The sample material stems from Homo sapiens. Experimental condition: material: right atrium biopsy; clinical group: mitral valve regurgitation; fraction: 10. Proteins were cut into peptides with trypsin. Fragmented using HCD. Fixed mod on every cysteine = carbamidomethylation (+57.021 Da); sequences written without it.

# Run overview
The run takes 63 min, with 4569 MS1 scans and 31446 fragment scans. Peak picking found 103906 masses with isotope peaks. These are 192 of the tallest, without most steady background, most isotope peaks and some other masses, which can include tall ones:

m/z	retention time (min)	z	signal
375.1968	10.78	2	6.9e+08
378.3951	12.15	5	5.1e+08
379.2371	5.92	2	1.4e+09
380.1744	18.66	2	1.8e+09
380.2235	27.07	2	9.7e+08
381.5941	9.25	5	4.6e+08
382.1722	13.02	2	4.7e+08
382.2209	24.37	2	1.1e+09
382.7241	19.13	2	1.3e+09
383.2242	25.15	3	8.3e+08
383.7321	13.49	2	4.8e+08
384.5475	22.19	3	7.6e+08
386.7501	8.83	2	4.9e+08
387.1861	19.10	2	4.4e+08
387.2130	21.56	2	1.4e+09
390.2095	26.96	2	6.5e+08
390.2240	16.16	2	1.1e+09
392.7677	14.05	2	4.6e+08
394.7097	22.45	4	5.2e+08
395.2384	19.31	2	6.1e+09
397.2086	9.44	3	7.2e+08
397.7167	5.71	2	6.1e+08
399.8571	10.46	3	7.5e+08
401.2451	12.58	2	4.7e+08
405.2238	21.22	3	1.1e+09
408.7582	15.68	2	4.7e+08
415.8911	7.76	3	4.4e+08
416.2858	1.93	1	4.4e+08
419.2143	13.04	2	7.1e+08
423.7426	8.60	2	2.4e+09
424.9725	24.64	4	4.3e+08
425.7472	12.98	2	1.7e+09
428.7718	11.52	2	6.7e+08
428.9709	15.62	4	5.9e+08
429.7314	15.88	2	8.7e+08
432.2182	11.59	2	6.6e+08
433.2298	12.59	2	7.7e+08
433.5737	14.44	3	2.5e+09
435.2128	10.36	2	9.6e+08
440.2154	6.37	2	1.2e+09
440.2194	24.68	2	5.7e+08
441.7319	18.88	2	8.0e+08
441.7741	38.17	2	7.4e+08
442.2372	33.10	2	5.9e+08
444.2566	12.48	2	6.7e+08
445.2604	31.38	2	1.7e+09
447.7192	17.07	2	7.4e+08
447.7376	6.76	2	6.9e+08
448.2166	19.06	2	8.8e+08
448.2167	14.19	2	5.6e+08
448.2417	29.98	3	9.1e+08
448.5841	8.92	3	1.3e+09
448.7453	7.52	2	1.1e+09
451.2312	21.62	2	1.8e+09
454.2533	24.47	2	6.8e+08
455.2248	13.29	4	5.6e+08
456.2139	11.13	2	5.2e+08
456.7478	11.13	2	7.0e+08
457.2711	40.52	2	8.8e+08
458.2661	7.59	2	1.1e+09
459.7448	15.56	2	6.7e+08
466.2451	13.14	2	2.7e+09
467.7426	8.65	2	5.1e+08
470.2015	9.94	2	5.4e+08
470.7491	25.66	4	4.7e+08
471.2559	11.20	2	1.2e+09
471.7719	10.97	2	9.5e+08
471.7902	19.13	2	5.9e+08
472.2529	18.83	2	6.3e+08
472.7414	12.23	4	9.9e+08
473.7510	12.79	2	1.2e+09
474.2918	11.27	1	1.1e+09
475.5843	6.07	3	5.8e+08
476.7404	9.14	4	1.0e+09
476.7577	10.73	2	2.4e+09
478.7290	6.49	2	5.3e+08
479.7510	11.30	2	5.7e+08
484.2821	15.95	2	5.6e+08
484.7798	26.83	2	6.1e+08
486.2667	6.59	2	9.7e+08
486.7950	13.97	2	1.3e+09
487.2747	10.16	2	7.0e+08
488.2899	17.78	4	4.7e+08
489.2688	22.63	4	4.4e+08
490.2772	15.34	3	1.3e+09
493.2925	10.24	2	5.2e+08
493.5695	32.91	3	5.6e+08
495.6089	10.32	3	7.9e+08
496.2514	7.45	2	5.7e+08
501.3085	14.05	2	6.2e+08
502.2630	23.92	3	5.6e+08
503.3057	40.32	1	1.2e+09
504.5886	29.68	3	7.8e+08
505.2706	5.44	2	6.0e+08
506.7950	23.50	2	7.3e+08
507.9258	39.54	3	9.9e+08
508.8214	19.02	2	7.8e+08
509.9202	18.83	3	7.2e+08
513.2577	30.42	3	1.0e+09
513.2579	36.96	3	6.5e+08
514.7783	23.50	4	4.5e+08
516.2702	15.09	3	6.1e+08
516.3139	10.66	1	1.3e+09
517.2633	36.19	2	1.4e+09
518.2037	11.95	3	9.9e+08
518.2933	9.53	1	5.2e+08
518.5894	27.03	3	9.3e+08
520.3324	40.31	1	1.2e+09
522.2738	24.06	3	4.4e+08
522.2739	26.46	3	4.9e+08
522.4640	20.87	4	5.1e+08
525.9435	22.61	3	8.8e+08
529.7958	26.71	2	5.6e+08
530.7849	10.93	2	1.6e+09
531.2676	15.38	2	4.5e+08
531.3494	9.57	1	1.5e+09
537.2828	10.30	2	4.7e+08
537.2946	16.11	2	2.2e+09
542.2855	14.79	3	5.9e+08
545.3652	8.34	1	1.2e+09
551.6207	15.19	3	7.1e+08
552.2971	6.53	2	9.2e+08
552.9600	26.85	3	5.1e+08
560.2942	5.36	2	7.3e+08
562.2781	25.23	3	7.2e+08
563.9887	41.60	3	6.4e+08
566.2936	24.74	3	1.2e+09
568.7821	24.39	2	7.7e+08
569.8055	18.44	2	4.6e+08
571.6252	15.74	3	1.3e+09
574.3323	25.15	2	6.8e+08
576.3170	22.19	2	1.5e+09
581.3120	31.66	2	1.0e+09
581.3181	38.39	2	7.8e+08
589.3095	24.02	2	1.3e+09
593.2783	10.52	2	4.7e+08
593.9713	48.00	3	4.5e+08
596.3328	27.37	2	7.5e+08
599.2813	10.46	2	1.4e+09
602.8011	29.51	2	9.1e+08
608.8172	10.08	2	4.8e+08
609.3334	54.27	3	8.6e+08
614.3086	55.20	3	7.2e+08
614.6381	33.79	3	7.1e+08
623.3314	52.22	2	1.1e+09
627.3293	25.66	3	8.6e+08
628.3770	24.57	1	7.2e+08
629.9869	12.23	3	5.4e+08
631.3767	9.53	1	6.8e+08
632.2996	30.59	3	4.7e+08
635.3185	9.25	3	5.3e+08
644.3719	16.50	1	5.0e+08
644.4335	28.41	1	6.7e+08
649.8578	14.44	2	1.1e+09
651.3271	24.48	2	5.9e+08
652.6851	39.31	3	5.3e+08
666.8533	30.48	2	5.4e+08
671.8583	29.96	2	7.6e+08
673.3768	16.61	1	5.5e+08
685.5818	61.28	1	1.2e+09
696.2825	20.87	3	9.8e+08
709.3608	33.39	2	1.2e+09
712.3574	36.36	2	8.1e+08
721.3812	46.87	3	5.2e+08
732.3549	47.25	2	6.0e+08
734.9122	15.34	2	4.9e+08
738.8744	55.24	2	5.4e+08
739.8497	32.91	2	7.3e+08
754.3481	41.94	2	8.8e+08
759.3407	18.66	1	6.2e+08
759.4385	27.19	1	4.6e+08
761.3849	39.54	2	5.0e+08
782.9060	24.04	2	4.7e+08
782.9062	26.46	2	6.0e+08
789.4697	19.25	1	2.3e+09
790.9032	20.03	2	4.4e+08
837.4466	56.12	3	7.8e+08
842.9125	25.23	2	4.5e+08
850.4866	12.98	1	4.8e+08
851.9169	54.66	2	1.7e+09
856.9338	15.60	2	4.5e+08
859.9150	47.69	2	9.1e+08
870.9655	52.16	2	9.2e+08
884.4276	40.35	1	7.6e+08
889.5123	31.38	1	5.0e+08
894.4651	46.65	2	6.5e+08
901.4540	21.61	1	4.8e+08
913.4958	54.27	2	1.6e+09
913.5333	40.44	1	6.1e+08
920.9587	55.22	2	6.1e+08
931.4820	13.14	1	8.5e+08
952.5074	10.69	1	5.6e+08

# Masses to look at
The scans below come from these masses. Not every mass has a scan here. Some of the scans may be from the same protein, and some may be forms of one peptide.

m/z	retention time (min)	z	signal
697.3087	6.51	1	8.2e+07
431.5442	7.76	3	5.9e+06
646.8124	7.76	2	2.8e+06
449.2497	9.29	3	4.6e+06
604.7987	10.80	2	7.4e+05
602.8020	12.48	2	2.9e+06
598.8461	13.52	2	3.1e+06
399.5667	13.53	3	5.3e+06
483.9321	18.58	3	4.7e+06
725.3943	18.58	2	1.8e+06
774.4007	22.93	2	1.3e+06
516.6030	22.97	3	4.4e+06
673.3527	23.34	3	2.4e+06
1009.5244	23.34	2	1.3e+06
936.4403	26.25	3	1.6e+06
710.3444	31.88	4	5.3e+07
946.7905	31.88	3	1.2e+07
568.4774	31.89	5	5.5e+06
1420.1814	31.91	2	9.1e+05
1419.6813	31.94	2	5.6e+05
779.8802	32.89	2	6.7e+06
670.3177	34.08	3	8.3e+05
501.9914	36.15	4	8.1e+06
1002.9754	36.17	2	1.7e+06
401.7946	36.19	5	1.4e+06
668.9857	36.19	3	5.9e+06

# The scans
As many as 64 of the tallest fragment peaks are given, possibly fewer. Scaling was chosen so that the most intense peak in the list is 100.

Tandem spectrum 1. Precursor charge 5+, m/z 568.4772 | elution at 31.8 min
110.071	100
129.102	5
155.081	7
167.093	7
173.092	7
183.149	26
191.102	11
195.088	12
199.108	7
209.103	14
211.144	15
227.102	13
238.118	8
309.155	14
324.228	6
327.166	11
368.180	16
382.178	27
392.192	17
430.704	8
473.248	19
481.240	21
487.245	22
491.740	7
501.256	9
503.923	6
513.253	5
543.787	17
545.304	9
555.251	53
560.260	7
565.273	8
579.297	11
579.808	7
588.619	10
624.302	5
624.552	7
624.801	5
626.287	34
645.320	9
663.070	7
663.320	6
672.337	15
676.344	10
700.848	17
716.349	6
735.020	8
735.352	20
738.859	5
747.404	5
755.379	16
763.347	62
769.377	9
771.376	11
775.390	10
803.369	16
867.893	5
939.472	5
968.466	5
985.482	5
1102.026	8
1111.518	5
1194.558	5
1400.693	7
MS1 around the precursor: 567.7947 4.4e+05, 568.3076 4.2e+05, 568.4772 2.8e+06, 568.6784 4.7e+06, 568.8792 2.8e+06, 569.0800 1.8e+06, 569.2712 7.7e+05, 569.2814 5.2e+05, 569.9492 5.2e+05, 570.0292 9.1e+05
Peak labels:
| m/z | ion |
|---|---|
| 191.102 | y2 +TA |
| 555.251 | b5 |
| 626.287 | b6 +A |
| 763.347 | b7 +H |
| 382.178 | b7²⁺ |
| 430.704 | b8²⁺ +P |
| 487.245 | b9²⁺ +I |
| 543.787 | b10²⁺ +L |
| 672.337 | b13²⁺ +AAD |
| 1400.693 | b14 +G |
| 700.848 | b14²⁺ |
| 769.377 | b15²⁺ +H |
| 513.253 | b15³⁺ |
| 588.619 | b17³⁺ +PE |
| 645.320 | b19³⁺ +LG |
| 1102.026 | b22²⁺ +PDG |
| 735.020 | b22³⁺ |
| 173.092 | y2-H2O |
| 327.166 | y4-H2O |
| 481.240 | y6-H2O |
| 867.893 | y19-H2O²⁺ |
| 735.352 | a7 |
| 155.081 | internal GP |
| 167.093 | internal GH-CO |
| 183.149 | internal PI-CO |
| 195.088 | internal GH |
| 199.108 | internal PE-CO |
| 209.103 | internal AH |
| 211.144 | internal PI |
| 227.102 | internal PE |
| 309.155 | internal PGPG |
| 324.228 | internal PIL |
| 110.071 | imm. H |
Leading candidate: REGPDAHPILAADGHPELGPDGHPGPGTA
Match confidence: 99%

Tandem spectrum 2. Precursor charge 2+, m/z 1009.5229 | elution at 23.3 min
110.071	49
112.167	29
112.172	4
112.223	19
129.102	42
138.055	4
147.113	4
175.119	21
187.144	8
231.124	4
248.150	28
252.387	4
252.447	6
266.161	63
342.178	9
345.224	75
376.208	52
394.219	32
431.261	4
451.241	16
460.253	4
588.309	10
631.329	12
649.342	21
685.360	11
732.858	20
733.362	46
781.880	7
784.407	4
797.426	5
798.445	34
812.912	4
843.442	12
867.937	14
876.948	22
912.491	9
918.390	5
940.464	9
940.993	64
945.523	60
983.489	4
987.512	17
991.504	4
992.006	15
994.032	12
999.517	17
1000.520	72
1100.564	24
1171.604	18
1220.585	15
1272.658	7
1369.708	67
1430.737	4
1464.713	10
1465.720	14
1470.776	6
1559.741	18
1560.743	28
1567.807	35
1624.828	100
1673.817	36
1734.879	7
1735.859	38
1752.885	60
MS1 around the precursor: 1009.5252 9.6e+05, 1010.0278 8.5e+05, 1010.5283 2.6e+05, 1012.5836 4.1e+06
Peak labels:
| m/z | ion |
|---|---|
| 175.119 | y1 +R |
| 345.224 | y3 +GL |
| 460.253 | y4 +D |
| 588.309 | y5 +Q |
| 798.445 | y7 +PI |
| 912.491 | y8 +N |
| 999.517 | y9 +S |
| 1100.564 | y10 +T |
| 1171.604 | y11 +A |
| 1272.658 | y12 +T |
| 1369.708 | y13 +P |
| 685.360 | y13²⁺ |
| 1567.807 | y15 +PT |
| 784.407 | y15²⁺ |
| 1624.828 | y16 +G |
| 812.912 | y16²⁺ |
| 1752.885 | y17 +Q |
| 876.948 | y17²⁺ |
| 940.993 | y18²⁺ +K |
| 266.161 | b2 +HK |
| 394.219 | b3 +Q |
| 451.241 | b4 +G |
| 649.342 | b6 +PT |
| 1430.737 | b14 |
| 1673.817 | b16 +QD |
| 1734.879 | y17-H2O |
| 1735.859 | y17-NH3 |
| 867.937 | y17-H2O²⁺ |
| 248.150 | b2-H2O |
| 376.208 | b3-H2O |
| 631.329 | b6-H2O |
| 1000.520 | parent-H2O²⁺ |
| 110.071 | imm. H |
Leading candidate: HKQGPTPTATSNPIQDGLR
Match confidence: 99%

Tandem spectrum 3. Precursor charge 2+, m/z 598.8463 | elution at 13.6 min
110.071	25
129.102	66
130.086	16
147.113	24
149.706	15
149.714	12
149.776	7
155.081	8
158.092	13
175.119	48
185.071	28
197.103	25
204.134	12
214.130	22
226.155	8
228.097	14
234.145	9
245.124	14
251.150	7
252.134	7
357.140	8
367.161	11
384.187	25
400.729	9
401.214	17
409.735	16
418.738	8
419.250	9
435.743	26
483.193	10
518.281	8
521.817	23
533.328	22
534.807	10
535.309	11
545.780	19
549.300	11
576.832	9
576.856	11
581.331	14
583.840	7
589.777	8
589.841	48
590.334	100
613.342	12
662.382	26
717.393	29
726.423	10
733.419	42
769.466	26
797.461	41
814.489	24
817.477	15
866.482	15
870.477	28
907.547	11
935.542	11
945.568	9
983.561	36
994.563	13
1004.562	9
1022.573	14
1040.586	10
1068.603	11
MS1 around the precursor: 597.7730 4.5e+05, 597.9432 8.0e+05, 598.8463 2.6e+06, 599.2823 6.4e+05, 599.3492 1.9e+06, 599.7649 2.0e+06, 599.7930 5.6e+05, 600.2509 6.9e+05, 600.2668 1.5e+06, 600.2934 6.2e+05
Peak labels:
| m/z | ion |
|---|---|
| 175.119 | y1 +R |
| 549.300 | y5 |
| 662.382 | y6 +L |
| 733.419 | y7 +A |
| 870.477 | y8 +H |
| 435.743 | y8²⁺ |
| 983.561 | y9 +L |
| 214.130 | b2 +GR |
| 535.309 | b5 +LHA |
| 418.738 | b8²⁺ +LTS |
| 935.542 | b9 +V |
| 1022.573 | b10 +S |
| 158.092 | y1-NH3 |
| 245.124 | y2-NH3 |
| 197.103 | b2-NH3 |
| 518.281 | b5-NH3 |
| 409.735 | b8-H2O²⁺ |
| 1004.562 | b10-H2O |
| 907.547 | a9 |
| 589.841 | parent-H2O²⁺ |
| 590.334 | parent-NH3²⁺ |
| 251.150 | internal LH |
| 110.071 | imm. H |
Leading candidate: GRLHALTSVSR
Match confidence: 99%

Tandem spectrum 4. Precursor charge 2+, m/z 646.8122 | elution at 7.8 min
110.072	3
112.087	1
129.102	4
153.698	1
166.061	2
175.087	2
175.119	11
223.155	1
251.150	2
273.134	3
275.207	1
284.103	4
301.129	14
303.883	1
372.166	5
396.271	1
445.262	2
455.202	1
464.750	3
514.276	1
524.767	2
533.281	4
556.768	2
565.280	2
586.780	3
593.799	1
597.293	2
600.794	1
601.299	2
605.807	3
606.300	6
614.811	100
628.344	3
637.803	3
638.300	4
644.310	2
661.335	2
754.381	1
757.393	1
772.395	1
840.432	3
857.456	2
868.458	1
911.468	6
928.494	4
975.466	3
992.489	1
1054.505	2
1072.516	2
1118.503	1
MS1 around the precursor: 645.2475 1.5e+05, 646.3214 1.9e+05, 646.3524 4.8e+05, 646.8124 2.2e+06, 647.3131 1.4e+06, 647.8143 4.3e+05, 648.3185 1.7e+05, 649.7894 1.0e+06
Peak labels:
| m/z | ion |
|---|---|
| 175.119 | y1 +R |
| 445.262 | y3 +NR |
| 661.335 | y5 +SE |
| 992.489 | y8 +AM(+15.99)I |
| 565.280 | y9²⁺ +H |
| 301.129 | b2 +YH |
| 372.166 | b3 +A |
| 1118.503 | b9 |
| 644.310 | y5-NH3 |
| 757.393 | y6-NH3 |
| 857.456 | y7-CH4SO |
| 928.494 | y8-CH4SO |
| 975.466 | y8-NH3 |
| 533.281 | y9-CH4SO²⁺ |
| 556.768 | y9-NH3²⁺ |
| 455.202 | b4-CH4SO |
| 1054.505 | b9-CH4SO |
| 273.134 | a2 |
| 614.811 | parent-CH4SO²⁺ |
| 637.803 | parent-H2O²⁺ |
| 638.300 | parent-NH3²⁺ |
| 110.072 | imm. H |
| 112.087 | imm. R-NH3 |
Leading candidate: YHAM(+15.99)ISENRR
Match confidence: 99%

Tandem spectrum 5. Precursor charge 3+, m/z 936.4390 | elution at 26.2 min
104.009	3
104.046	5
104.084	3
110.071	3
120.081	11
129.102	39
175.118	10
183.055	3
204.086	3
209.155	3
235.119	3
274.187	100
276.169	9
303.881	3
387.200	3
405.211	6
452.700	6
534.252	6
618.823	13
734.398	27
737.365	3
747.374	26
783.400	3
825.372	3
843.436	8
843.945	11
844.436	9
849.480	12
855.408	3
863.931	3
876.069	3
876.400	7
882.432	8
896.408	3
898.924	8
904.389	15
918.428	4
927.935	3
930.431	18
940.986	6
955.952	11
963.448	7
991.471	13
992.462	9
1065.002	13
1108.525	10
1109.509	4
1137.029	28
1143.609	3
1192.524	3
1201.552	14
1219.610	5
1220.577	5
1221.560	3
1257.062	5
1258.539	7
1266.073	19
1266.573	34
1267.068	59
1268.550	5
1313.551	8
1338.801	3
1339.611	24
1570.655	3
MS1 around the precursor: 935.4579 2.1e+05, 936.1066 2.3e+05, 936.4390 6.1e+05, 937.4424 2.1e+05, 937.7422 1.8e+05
Peak labels:
| m/z | ion |
|---|---|
| 175.118 | y1 +R |
| 274.187 | y2 +V |
| 882.432 | y9 |
| 618.823 | y12²⁺ +PTR |
| 747.374 | y14²⁺ +QE |
| 855.408 | y16²⁺ +TD |
| 898.924 | y17²⁺ +S |
| 955.952 | y18²⁺ +N |
| 991.471 | y19²⁺ +A |
| 1065.002 | y20²⁺ +F |
| 1108.525 | y21²⁺ +S |
| 1137.029 | y22²⁺ +G |
| 1201.552 | y23²⁺ +E |
| 1266.073 | y24²⁺ +E |
| 1339.611 | y25²⁺ +F |
| 276.169 | b2 +KF |
| 405.211 | b3 +E |
| 534.252 | b4 +E |
| 825.372 | b7 +GSF |
| 896.408 | b8 +A |
| 1313.551 | b12 |
| 1570.655 | b14 +QE |
| 1267.068 | b24²⁺ |
| 1219.610 | y12-NH3 |
| 1192.524 | y23-H2O²⁺ |
| 1257.062 | y24-H2O²⁺ |
| 387.200 | b3-H2O |
| 992.462 | b9-H2O |
| 1258.539 | b24-NH3²⁺ |
| 930.431 | parent-NH3³⁺ |
| 120.081 | imm. F |
| 1266.573 | y24²⁺ iso1 |
Leading candidate: KFEEGSFANSTDQEPTRPQPGGGDVR as its M+1 isotope
Match confidence: 99%

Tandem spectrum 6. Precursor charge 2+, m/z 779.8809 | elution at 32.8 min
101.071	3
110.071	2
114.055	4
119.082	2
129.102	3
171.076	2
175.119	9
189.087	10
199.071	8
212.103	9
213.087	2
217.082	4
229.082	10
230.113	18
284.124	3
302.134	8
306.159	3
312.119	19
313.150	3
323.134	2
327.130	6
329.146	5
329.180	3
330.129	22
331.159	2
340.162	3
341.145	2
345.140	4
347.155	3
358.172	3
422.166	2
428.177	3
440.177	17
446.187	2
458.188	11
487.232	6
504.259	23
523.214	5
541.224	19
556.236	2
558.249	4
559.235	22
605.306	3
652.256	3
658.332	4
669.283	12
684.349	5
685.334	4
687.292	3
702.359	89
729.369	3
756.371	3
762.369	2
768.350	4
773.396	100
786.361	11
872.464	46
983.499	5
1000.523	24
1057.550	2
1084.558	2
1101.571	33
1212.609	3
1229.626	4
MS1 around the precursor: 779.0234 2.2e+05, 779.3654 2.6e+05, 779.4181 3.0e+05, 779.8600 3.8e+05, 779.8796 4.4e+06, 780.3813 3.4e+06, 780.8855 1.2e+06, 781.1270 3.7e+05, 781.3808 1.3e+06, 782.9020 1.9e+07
Peak labels:
| m/z | ion |
|---|---|
| 175.119 | y1 +R |
| 306.159 | y2 +M |
| 504.259 | y4 +PT |
| 605.306 | y5 +T |
| 702.359 | y6 +P |
| 773.396 | y7 +A |
| 872.464 | y8 +V |
| 1000.523 | y9 +Q |
| 1101.571 | y10 +T |
| 1229.626 | y11 +Q |
| 114.055 | b1 +(+42.01)-A |
| 229.082 | b2 +D |
| 330.129 | b3 +T |
| 458.188 | b4 +Q |
| 559.235 | b5 +T |
| 687.292 | b6 +Q |
| 786.361 | b7 +V |
| 487.232 | y4-NH3 |
| 684.349 | y6-H2O |
| 685.334 | y6-NH3 |
| 756.371 | y7-NH3 |
| 983.499 | y9-NH3 |
| 1212.609 | y11-NH3 |
| 312.119 | b3-H2O |
| 440.177 | b4-H2O |
| 541.224 | b5-H2O |
| 669.283 | b6-H2O |
| 768.350 | b7-H2O |
| 302.134 | a3 |
| 189.087 | internal DT-CO |
| 199.071 | internal DT-H2O |
| 212.103 | internal TQ-H2O |
| 217.082 | internal DT |
| 230.113 | internal TQ |
| 313.150 | internal TQT-H2O |
| 327.130 | internal DTQ-H2O |
| 329.180 | internal TQV |
| 331.159 | internal TQT |
| 340.162 | internal QTQ-H2O |
| 345.140 | internal DTQ |
| 358.172 | internal QTQ |
| 446.187 | internal DTQT |
| 101.071 | imm. Q |
Leading candidate: (+42.01)-ADTQTQVAPTPTMR
Match confidence: 99%

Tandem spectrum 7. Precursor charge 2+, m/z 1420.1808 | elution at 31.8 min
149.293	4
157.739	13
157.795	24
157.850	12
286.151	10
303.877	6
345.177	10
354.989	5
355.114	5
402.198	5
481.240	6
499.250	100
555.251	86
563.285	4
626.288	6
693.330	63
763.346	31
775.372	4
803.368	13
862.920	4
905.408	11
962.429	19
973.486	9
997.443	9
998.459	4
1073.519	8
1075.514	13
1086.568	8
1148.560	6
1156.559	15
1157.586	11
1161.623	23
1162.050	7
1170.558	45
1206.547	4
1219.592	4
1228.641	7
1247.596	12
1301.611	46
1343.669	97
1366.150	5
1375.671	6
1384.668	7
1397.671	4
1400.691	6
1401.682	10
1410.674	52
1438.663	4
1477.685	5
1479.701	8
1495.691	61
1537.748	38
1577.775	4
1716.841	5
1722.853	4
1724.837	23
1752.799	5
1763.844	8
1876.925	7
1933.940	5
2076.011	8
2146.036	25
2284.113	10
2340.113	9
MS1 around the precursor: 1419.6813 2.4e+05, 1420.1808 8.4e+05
Peak labels:
| m/z | ion |
|---|---|
| 345.177 | y4 |
| 402.198 | y5 +G |
| 499.250 | y6 +P |
| 693.330 | y8 +GH |
| 905.408 | y10 +PD |
| 962.429 | y11 +G |
| 1075.514 | y12 +L |
| 1301.611 | y14 +PE |
| 1438.663 | y15 +H |
| 1495.691 | y16 +G |
| 1752.799 | y19 +AAD |
| 2076.011 | y22 +PIL |
| 2284.113 | y24 +AH |
| 286.151 | b2 +RE |
| 555.251 | b5 +GPD |
| 626.288 | b6 +A |
| 763.346 | b7 +H |
| 973.486 | b9 +PI |
| 1086.568 | b10 +L |
| 1228.641 | b12 +AA |
| 1343.669 | b13 +D |
| 1400.691 | b14 +G |
| 1537.748 | b15 +H |
| 1763.844 | b17 +PE |
| 1876.925 | b18 +L |
| 1933.940 | b19 +G |
| 2146.036 | b21 +PD |
| 1073.519 | b21²⁺ |
| 2340.113 | b23 +GH |
| 1170.558 | b23²⁺ |
| 1247.596 | b25²⁺ +PG |
| 481.240 | y6-H2O |
| 1477.685 | y16-H2O |
| 1162.050 | b23-NH3²⁺ |
| 1366.150 | b28-H2O²⁺ |
| 1410.674 | parent-H2O²⁺ |
| 1401.682 | b14 iso1 |
Leading candidate: REGPDAHPILAADGHPELGPDGHPGPGTA as its M+1 isotope
Match confidence: 99%

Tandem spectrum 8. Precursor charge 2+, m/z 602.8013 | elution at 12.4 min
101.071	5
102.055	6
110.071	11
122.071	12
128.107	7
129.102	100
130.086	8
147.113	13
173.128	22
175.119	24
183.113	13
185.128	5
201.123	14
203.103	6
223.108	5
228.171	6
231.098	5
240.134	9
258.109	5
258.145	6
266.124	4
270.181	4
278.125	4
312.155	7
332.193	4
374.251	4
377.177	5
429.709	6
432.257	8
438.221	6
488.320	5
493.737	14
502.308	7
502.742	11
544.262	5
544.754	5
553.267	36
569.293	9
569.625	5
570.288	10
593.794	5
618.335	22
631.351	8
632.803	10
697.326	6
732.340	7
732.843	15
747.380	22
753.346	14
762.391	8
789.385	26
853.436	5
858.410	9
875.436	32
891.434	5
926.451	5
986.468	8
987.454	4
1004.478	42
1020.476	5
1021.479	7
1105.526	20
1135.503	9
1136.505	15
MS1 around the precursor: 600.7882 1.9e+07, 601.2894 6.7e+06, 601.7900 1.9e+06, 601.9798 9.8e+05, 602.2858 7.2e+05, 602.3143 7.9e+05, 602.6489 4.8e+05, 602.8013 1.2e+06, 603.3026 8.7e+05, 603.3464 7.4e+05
Peak labels:
| m/z | ion |
|---|---|
| 147.113 | y1 +K |
| 432.257 | y3 +RE |
| 618.335 | y4 +W |
| 747.380 | y5 +E |
| 875.436 | y6 +Q |
| 438.221 | y6²⁺ |
| 1004.478 | y7 +E |
| 502.742 | y7²⁺ |
| 1105.526 | y8 +T |
| 553.267 | y8²⁺ |
| 201.123 | b2 +VT |
| 129.102 | y1-H2O |
| 130.086 | y1-NH3 |
| 258.145 | y2-H2O |
| 858.410 | y6-NH3 |
| 429.709 | y6-NH3²⁺ |
| 986.468 | y7-H2O |
| 987.454 | y7-NH3 |
| 493.737 | y7-H2O²⁺ |
| 544.262 | y8-H2O²⁺ |
| 544.754 | y8-NH3²⁺ |
| 183.113 | b2-H2O |
| 312.155 | b3-H2O |
| 173.128 | a2 |
| 593.794 | parent-H2O²⁺ |
| 203.103 | internal TE-CO |
| 231.098 | internal TE |
| 258.109 | internal EQ |
| 101.071 | imm. Q |
| 102.055 | imm. E |
Leading candidate: VTEQEWREK
Match confidence: 99%

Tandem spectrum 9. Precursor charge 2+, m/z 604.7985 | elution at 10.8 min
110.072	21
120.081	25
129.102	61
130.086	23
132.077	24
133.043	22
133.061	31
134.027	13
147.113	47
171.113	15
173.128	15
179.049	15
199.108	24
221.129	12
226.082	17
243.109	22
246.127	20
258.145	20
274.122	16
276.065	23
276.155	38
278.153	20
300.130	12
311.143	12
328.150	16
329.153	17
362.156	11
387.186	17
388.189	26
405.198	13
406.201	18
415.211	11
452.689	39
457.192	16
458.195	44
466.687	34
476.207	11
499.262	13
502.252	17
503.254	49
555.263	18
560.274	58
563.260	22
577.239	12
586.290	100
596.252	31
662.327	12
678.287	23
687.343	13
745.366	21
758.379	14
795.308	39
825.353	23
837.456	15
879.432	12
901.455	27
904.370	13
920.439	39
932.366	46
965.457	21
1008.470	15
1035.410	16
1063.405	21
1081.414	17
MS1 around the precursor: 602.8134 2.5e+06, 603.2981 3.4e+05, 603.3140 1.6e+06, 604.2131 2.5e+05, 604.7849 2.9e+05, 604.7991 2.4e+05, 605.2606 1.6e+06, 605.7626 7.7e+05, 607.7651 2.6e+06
Peak labels:
| m/z | ion |
|---|---|
| 147.113 | y1 +K |
| 276.155 | y2 +E |
| 879.432 | y6 |
| 1008.470 | y7 +E |
| 555.263 | y8²⁺ +T |
| 129.102 | y1-H2O |
| 130.086 | y1-NH3 |
| 258.145 | y2-H2O |
| 173.128 | a2 |
Leading candidate: VTEQEW(+3.99)REK
Match confidence: 35%
Alternative assignments: something unlisted (65%)

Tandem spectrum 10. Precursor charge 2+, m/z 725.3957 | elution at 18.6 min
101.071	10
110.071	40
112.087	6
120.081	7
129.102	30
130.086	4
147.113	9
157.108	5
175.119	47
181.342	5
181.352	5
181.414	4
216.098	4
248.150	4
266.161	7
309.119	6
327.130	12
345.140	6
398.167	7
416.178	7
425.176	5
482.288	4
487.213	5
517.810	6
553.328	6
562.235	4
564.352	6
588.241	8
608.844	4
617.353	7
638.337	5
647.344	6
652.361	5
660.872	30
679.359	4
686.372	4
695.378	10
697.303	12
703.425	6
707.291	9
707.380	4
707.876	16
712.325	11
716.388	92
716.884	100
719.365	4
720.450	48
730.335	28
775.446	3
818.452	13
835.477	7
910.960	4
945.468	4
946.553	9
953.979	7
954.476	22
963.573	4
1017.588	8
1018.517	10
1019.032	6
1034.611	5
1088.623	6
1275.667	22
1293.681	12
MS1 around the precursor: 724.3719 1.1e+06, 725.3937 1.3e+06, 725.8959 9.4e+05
Peak labels:
| m/z | ion |
|---|---|
| 175.119 | y1 +R |
| 720.450 | y5 |
| 835.477 | y6 +D |
| 963.573 | y7 +K |
| 482.288 | y7²⁺ |
| 1034.611 | y8 +A |
| 517.810 | y8²⁺ |
| 553.328 | y9²⁺ +A |
| 617.353 | y10²⁺ +Q |
| 660.872 | y11²⁺ +S |
| 345.140 | b3 +ESQ |
| 416.178 | b4 +A |
| 487.213 | b5 +A |
| 730.335 | b7 +KD |
| 1275.667 | b11 |
| 638.337 | b11²⁺ |
| 157.108 | y1-H2O |
| 703.425 | y5-NH3 |
| 818.452 | y6-NH3 |
| 946.553 | y7-NH3 |
| 1017.588 | y8-NH3 |
| 1088.623 | y9-NH3 |
| 608.844 | y10-NH3²⁺ |
| 652.361 | y11-NH3²⁺ |
| 327.130 | b3-H2O |
| 398.167 | b4-H2O |
| 712.325 | b7-H2O |
| 716.388 | parent-H2O²⁺ |
| 716.884 | parent-NH3²⁺ |
| 216.098 | internal SQ |
| 101.071 | imm. Q |
| 112.087 | imm. R-NH3 |
Leading candidate: ESQAAKDLLYRR
Match confidence: 99%

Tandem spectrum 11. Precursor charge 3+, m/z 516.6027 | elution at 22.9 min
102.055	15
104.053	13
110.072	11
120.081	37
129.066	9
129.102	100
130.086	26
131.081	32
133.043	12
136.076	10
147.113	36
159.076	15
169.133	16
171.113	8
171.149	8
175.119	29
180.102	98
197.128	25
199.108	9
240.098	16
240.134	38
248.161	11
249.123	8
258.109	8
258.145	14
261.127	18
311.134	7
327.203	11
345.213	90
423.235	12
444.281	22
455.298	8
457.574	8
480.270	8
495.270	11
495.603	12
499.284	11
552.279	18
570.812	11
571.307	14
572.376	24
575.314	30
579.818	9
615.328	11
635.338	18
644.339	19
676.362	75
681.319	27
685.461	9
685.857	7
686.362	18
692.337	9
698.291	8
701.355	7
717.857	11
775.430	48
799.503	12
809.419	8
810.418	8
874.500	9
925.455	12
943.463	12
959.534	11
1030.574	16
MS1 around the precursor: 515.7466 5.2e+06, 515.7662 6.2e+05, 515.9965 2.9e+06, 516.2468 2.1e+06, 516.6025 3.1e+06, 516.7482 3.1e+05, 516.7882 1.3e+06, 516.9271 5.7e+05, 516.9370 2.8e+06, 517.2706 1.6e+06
Peak labels:
| m/z | ion |
|---|---|
| 147.113 | y1 +K |
| 248.161 | y2 +T |
| 345.213 | y3 +P |
| 444.281 | y4 +V |
| 572.376 | y5 +K |
| 685.461 | y6 +I |
| 799.503 | y7 +N |
| 959.534 | y8 +C |
| 480.270 | y8²⁺ |
| 1030.574 | y9 +A |
| 579.818 | y10²⁺ +Q |
| 644.339 | y11²⁺ +E |
| 717.857 | y12²⁺ +M(+15.99) |
| 261.127 | b2 +LM(+15.99) |
| 129.102 | y1-H2O |
| 130.086 | y1-NH3 |
| 327.203 | y3-H2O |
| 570.812 | y10-H2O²⁺ |
| 571.307 | y10-NH3²⁺ |
| 635.338 | y11-H2O²⁺ |
| 685.857 | y12-CH4SO²⁺ |
| 197.128 | b2-CH4SO |
| 692.337 | b12-H2O²⁺ |
| 495.270 | parent-CH4SO³⁺ |
| 455.298 | internal NIKV |
| 102.055 | imm. E |
| 104.053 | imm. M |
| 133.043 | imm. C(cam) |
| 495.603 | parent-CH4SO³⁺ iso1 |
Leading candidate: LM(+15.99)EQACNIKVPTK
Match confidence: 99%

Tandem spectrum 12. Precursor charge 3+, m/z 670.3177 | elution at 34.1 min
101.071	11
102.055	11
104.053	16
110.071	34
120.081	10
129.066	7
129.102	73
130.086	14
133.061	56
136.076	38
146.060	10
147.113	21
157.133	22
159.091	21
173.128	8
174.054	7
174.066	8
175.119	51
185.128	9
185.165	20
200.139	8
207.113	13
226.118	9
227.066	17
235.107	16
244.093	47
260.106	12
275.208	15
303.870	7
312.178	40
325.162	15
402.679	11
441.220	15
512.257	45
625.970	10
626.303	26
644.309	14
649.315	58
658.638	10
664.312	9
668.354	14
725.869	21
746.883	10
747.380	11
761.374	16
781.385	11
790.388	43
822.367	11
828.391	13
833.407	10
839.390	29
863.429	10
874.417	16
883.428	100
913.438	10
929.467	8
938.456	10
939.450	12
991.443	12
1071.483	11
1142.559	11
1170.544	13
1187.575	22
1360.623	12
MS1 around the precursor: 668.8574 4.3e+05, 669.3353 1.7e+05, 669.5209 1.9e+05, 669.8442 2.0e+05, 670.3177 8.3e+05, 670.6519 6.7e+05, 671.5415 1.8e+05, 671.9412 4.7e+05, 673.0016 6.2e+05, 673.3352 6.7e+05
Peak labels:
| m/z | ion |
|---|---|
| 175.119 | y1 +R |
| 312.178 | y2 +H |
| 441.220 | y3 +E |
| 512.257 | y4 +A |
| 649.315 | y5 +H |
| 325.162 | y5²⁺ |
| 839.390 | y6 +W(+3.99) |
| 938.456 | y7 +V |
| 668.354 | y10²⁺ +RIQ |
| 725.869 | y11²⁺ +D |
| 790.388 | y12²⁺ +E |
| 883.428 | y13²⁺ +W |
| 244.093 | b2 +DQ |
| 1071.483 | b8 |
| 1170.544 | b9 +V |
| 1360.623 | b10 +W(+3.99) |
| 822.367 | y6-NH3 |
| 781.385 | y12-H2O²⁺ |
| 874.417 | y13-H2O²⁺ |
| 227.066 | b2-NH3 |
| 1142.559 | a9 |
| 664.312 | parent-H2O³⁺ |
| 101.071 | imm. Q |
| 102.055 | imm. E |
| 110.071 | imm. H |
| 159.091 | imm. W |
Leading candidate: DQWEDRIQVW(+3.99)HAEHR
Match confidence: 90%

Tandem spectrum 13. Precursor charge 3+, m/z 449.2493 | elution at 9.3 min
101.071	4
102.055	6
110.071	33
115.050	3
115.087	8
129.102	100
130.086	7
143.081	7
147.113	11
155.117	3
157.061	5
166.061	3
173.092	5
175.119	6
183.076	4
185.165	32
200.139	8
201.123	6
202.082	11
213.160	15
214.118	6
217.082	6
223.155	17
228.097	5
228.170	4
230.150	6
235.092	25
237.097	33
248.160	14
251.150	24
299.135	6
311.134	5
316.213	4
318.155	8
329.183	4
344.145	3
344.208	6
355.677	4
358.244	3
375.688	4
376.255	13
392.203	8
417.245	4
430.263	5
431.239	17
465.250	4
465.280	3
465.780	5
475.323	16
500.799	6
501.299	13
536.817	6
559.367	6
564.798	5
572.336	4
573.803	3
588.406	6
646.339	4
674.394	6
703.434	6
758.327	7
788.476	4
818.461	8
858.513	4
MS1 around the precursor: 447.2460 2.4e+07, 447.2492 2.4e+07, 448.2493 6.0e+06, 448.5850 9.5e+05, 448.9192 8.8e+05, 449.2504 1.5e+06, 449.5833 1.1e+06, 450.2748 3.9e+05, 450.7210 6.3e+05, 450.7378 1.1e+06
Peak labels:
| m/z | ion |
|---|---|
| 147.113 | y1 +K |
| 248.160 | y2 +T |
| 376.255 | y3 +K |
| 475.323 | y4 +V |
| 588.406 | y5 +L |
| 703.434 | y6 +D |
| 818.461 | y7 +D |
| 573.803 | y10²⁺ +EAQ |
| 200.139 | b2 +AK |
| 329.183 | b3 +E |
| 758.327 | b7 |
| 129.102 | y1-H2O |
| 130.086 | y1-NH3 |
| 230.150 | y2-H2O |
| 358.244 | y3-H2O |
| 465.250 | y8-NH3²⁺ |
| 564.798 | y10-H2O²⁺ |
| 101.071 | imm. Q |
| 102.055 | imm. E |
Leading candidate: AKEAQDDLVKTK
Match confidence: 99%

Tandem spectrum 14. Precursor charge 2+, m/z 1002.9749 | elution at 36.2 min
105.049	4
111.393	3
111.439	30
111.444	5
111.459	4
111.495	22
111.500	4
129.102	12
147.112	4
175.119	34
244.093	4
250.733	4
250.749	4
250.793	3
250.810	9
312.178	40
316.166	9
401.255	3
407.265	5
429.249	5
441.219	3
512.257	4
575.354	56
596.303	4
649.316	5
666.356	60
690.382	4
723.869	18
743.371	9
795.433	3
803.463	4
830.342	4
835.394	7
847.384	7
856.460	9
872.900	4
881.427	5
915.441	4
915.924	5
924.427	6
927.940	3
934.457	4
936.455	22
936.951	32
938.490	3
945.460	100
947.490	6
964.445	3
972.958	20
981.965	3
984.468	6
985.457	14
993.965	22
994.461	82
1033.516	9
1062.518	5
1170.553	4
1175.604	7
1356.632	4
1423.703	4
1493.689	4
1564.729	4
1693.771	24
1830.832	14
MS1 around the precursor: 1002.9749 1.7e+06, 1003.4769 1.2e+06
Relative to scan 12, this peptide measures about 4.00 Da lighter. Recurring here: scan 12's b2, b9, y1, y2, y3, y4 and y5. Shifted by that mass, divided by the ion's charge: scan 12's b10 to 1356.632, y6 to 835.394, y7 to 934.457, y10²⁺ to 666.356, y11²⁺ to 723.869.
Peak labels:
| m/z | ion |
|---|---|
| 175.119 | y1 +R |
| 312.178 | y2 +H |
| 441.219 | y3 +E |
| 512.257 | y4 +A |
| 649.316 | y5 +H |
| 835.394 | y6 +W |
| 934.457 | y7 +V |
| 1062.518 | y8 +Q |
| 1175.604 | y9 +I |
| 666.356 | y10²⁺ +R |
| 723.869 | y11²⁺ +D |
| 881.427 | y13²⁺ +WE |
| 945.460 | y14²⁺ +Q |
| 244.093 | b2 +DQ |
| 830.342 | b6 |
| 1170.553 | b9 +IQV |
| 1356.632 | b10 +W |
| 1493.689 | b11 +H |
| 1564.729 | b12 +A |
| 1693.771 | b13 +E |
| 847.384 | b13²⁺ |
| 1830.832 | b14 +H |
| 915.924 | b14²⁺ |
| 936.455 | y14-H2O²⁺ |
| 936.951 | y14-NH3²⁺ |
| 993.965 | parent-H2O²⁺ |
| 994.461 | parent-NH3²⁺ |
Leading candidate: DQWEDRIQVWHAEHR
Match confidence: 99%

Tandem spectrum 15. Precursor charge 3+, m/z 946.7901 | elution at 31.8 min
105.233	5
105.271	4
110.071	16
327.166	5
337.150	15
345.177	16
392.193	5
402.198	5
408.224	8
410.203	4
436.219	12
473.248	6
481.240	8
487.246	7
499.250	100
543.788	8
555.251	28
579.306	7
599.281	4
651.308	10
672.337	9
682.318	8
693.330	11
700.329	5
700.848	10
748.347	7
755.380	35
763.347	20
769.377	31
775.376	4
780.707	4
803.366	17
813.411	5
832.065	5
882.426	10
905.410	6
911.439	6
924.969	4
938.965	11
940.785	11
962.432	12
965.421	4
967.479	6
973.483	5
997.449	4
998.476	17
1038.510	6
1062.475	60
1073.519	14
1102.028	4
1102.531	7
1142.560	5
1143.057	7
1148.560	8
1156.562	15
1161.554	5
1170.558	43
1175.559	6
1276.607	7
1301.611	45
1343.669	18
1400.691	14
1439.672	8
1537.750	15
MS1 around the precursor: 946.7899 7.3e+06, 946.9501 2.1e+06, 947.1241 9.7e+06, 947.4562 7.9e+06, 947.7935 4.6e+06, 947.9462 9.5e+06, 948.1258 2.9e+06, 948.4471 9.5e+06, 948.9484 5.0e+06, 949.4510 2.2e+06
The same neutral mass as scan 1, at another charge and at about the same time. The peaks in common include scan 1's b7, b9²⁺, b10²⁺, b13²⁺, b14, b14²⁺, b15²⁺ and b22²⁺.
Peak labels:
| m/z | ion |
|---|---|
| 345.177 | y4 |
| 402.198 | y5 +G |
| 499.250 | y6 +P |
| 693.330 | y8 +GH |
| 905.410 | y10 +PD |
| 962.432 | y11 +G |
| 1301.611 | y14 +PEL |
| 651.308 | y14²⁺ |
| 748.347 | y16²⁺ +GH |
| 1038.510 | y22²⁺ |
| 1142.560 | y24²⁺ +AH |
| 555.251 | b5 |
| 763.347 | b7 +AH |
| 973.483 | b9 +PI |
| 487.246 | b9²⁺ |
| 543.788 | b10²⁺ +L |
| 579.306 | b11²⁺ +A |
| 1343.669 | b13 +AD |
| 672.337 | b13²⁺ |
| 1400.691 | b14 +G |
| 700.848 | b14²⁺ |
| 1537.750 | b15 +H |
| 769.377 | b15²⁺ |
| 882.426 | b17²⁺ +PE |
| 938.965 | b18²⁺ +L |
| 967.479 | b19²⁺ +G |
| 1073.519 | b21²⁺ +PD |
| 1102.028 | b22²⁺ +G |
| 1170.558 | b23²⁺ +H |
| 327.166 | y4-H2O |
| 481.240 | y6-H2O |
| 1161.554 | b23-H2O²⁺ |
| 940.785 | parent-H2O³⁺ |
| 410.203 | internal PGPGT |
| 110.071 | imm. H |
| 1102.531 | b22²⁺ iso1 |
| 1143.057 | y24²⁺ iso1 |
Leading candidate: REGPDAHPILAADGHPELGPDGHPGPGTA
Match confidence: 99%

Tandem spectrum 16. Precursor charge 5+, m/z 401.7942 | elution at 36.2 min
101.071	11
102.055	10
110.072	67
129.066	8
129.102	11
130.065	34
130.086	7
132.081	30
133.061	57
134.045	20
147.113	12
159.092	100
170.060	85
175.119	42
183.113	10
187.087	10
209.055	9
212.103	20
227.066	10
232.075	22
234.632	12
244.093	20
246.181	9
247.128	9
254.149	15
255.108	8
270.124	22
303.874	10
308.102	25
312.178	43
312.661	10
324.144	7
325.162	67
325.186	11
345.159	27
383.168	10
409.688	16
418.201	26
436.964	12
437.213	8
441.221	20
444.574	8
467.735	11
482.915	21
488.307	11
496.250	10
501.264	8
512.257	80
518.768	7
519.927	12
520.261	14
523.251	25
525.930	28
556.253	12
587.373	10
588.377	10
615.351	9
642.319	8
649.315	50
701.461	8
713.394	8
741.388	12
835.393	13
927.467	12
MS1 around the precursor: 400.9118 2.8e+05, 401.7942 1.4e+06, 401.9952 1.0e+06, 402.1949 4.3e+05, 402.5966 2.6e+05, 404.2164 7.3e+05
The same neutral mass as scan 14, in a different charge state and at about the same time. Shared peaks include that scan's b2, y1, y2, y3, y4, y5 and y6.
Peak labels:
| m/z | ion |
|---|---|
| 175.119 | y1 +R |
| 312.178 | y2 +H |
| 441.221 | y3 +E |
| 512.257 | y4 +A |
| 649.315 | y5 +H |
| 325.162 | y5²⁺ |
| 835.393 | y6 +W |
| 418.201 | y6²⁺ |
| 467.735 | y7²⁺ +V |
| 444.574 | y10³⁺ +RIQ |
| 482.915 | y11³⁺ +D |
| 525.930 | y12³⁺ +E |
| 244.093 | b2 +DQ |
| 409.688 | y6-NH3²⁺ |
| 523.251 | y8-NH3²⁺ |
| 227.066 | b2-NH3 |
| 324.144 | internal WH |
| 101.071 | imm. Q |
| 102.055 | imm. E |
| 110.072 | imm. H |
| 159.092 | imm. W |
Leading candidate: DQWEDRIQVWHAEHR
Match confidence: 99%

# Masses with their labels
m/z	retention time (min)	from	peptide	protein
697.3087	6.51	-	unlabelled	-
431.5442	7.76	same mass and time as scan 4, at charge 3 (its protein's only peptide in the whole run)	YHAM(+15.99)ISENRR	CCDC127 (rests on one peptide)
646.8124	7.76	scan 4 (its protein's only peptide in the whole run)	YHAM(+15.99)ISENRR	CCDC127 (rests on one peptide)
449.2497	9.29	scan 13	AKEAQDDLVKTK	EZR
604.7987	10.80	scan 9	VTEQEW(+3.99)REK (only a guess)	CLTB, if the peptide is right
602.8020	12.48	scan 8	VTEQEWREK	CLTB
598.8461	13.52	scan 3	GRLHALTSVSR	XIRP1
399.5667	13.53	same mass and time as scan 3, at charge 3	GRLHALTSVSR	XIRP1
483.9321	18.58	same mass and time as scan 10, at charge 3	ESQAAKDLLYRR	SNX6
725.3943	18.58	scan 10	ESQAAKDLLYRR	SNX6
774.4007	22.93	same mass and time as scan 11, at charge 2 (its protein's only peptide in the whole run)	LM(+15.99)EQACNIKVPTK	RABGAP1L (rests on one peptide)
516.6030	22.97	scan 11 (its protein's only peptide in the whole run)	LM(+15.99)EQACNIKVPTK	RABGAP1L (rests on one peptide)
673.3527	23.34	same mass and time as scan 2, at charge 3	HKQGPTPTATSNPIQDGLR	XIRP1
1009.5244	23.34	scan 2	HKQGPTPTATSNPIQDGLR	XIRP1
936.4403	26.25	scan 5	KFEEGSFANSTDQEPTRPQPGGGDVR as its M+1 isotope	XIRP1
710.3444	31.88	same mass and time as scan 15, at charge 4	REGPDAHPILAADGHPELGPDGHPGPGTA	ITGA7
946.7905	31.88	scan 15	REGPDAHPILAADGHPELGPDGHPGPGTA	ITGA7
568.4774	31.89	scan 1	REGPDAHPILAADGHPELGPDGHPGPGTA	ITGA7
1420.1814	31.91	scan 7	REGPDAHPILAADGHPELGPDGHPGPGTA as its M+1 isotope	ITGA7
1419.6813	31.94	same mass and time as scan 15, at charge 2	REGPDAHPILAADGHPELGPDGHPGPGTA	ITGA7
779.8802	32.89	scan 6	(+42.01)-ADTQTQVAPTPTMR	XIRP1
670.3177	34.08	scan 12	DQWEDRIQVW(+3.99)HAEHR	EZR
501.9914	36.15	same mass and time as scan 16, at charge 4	DQWEDRIQVWHAEHR	EZR
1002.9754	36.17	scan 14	DQWEDRIQVWHAEHR	EZR
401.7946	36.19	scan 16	DQWEDRIQVWHAEHR	EZR
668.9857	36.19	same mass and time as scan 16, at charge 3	DQWEDRIQVWHAEHR	EZR

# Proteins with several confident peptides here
- Scans 2, 3, 5 and 6: 4 peptides of Xin actin-binding repeat-containing protein 1 (XIRP1, Q702N8). These scans cover residues 2-15, 129-154, 491-501 and 1076-1094 of its 1843 residues.
- Scans 12, 13, 14 and 16: 2 peptides of Ezrin (EZR, P15311). These scans cover residues 166-180 and 449-460 of its 586 residues.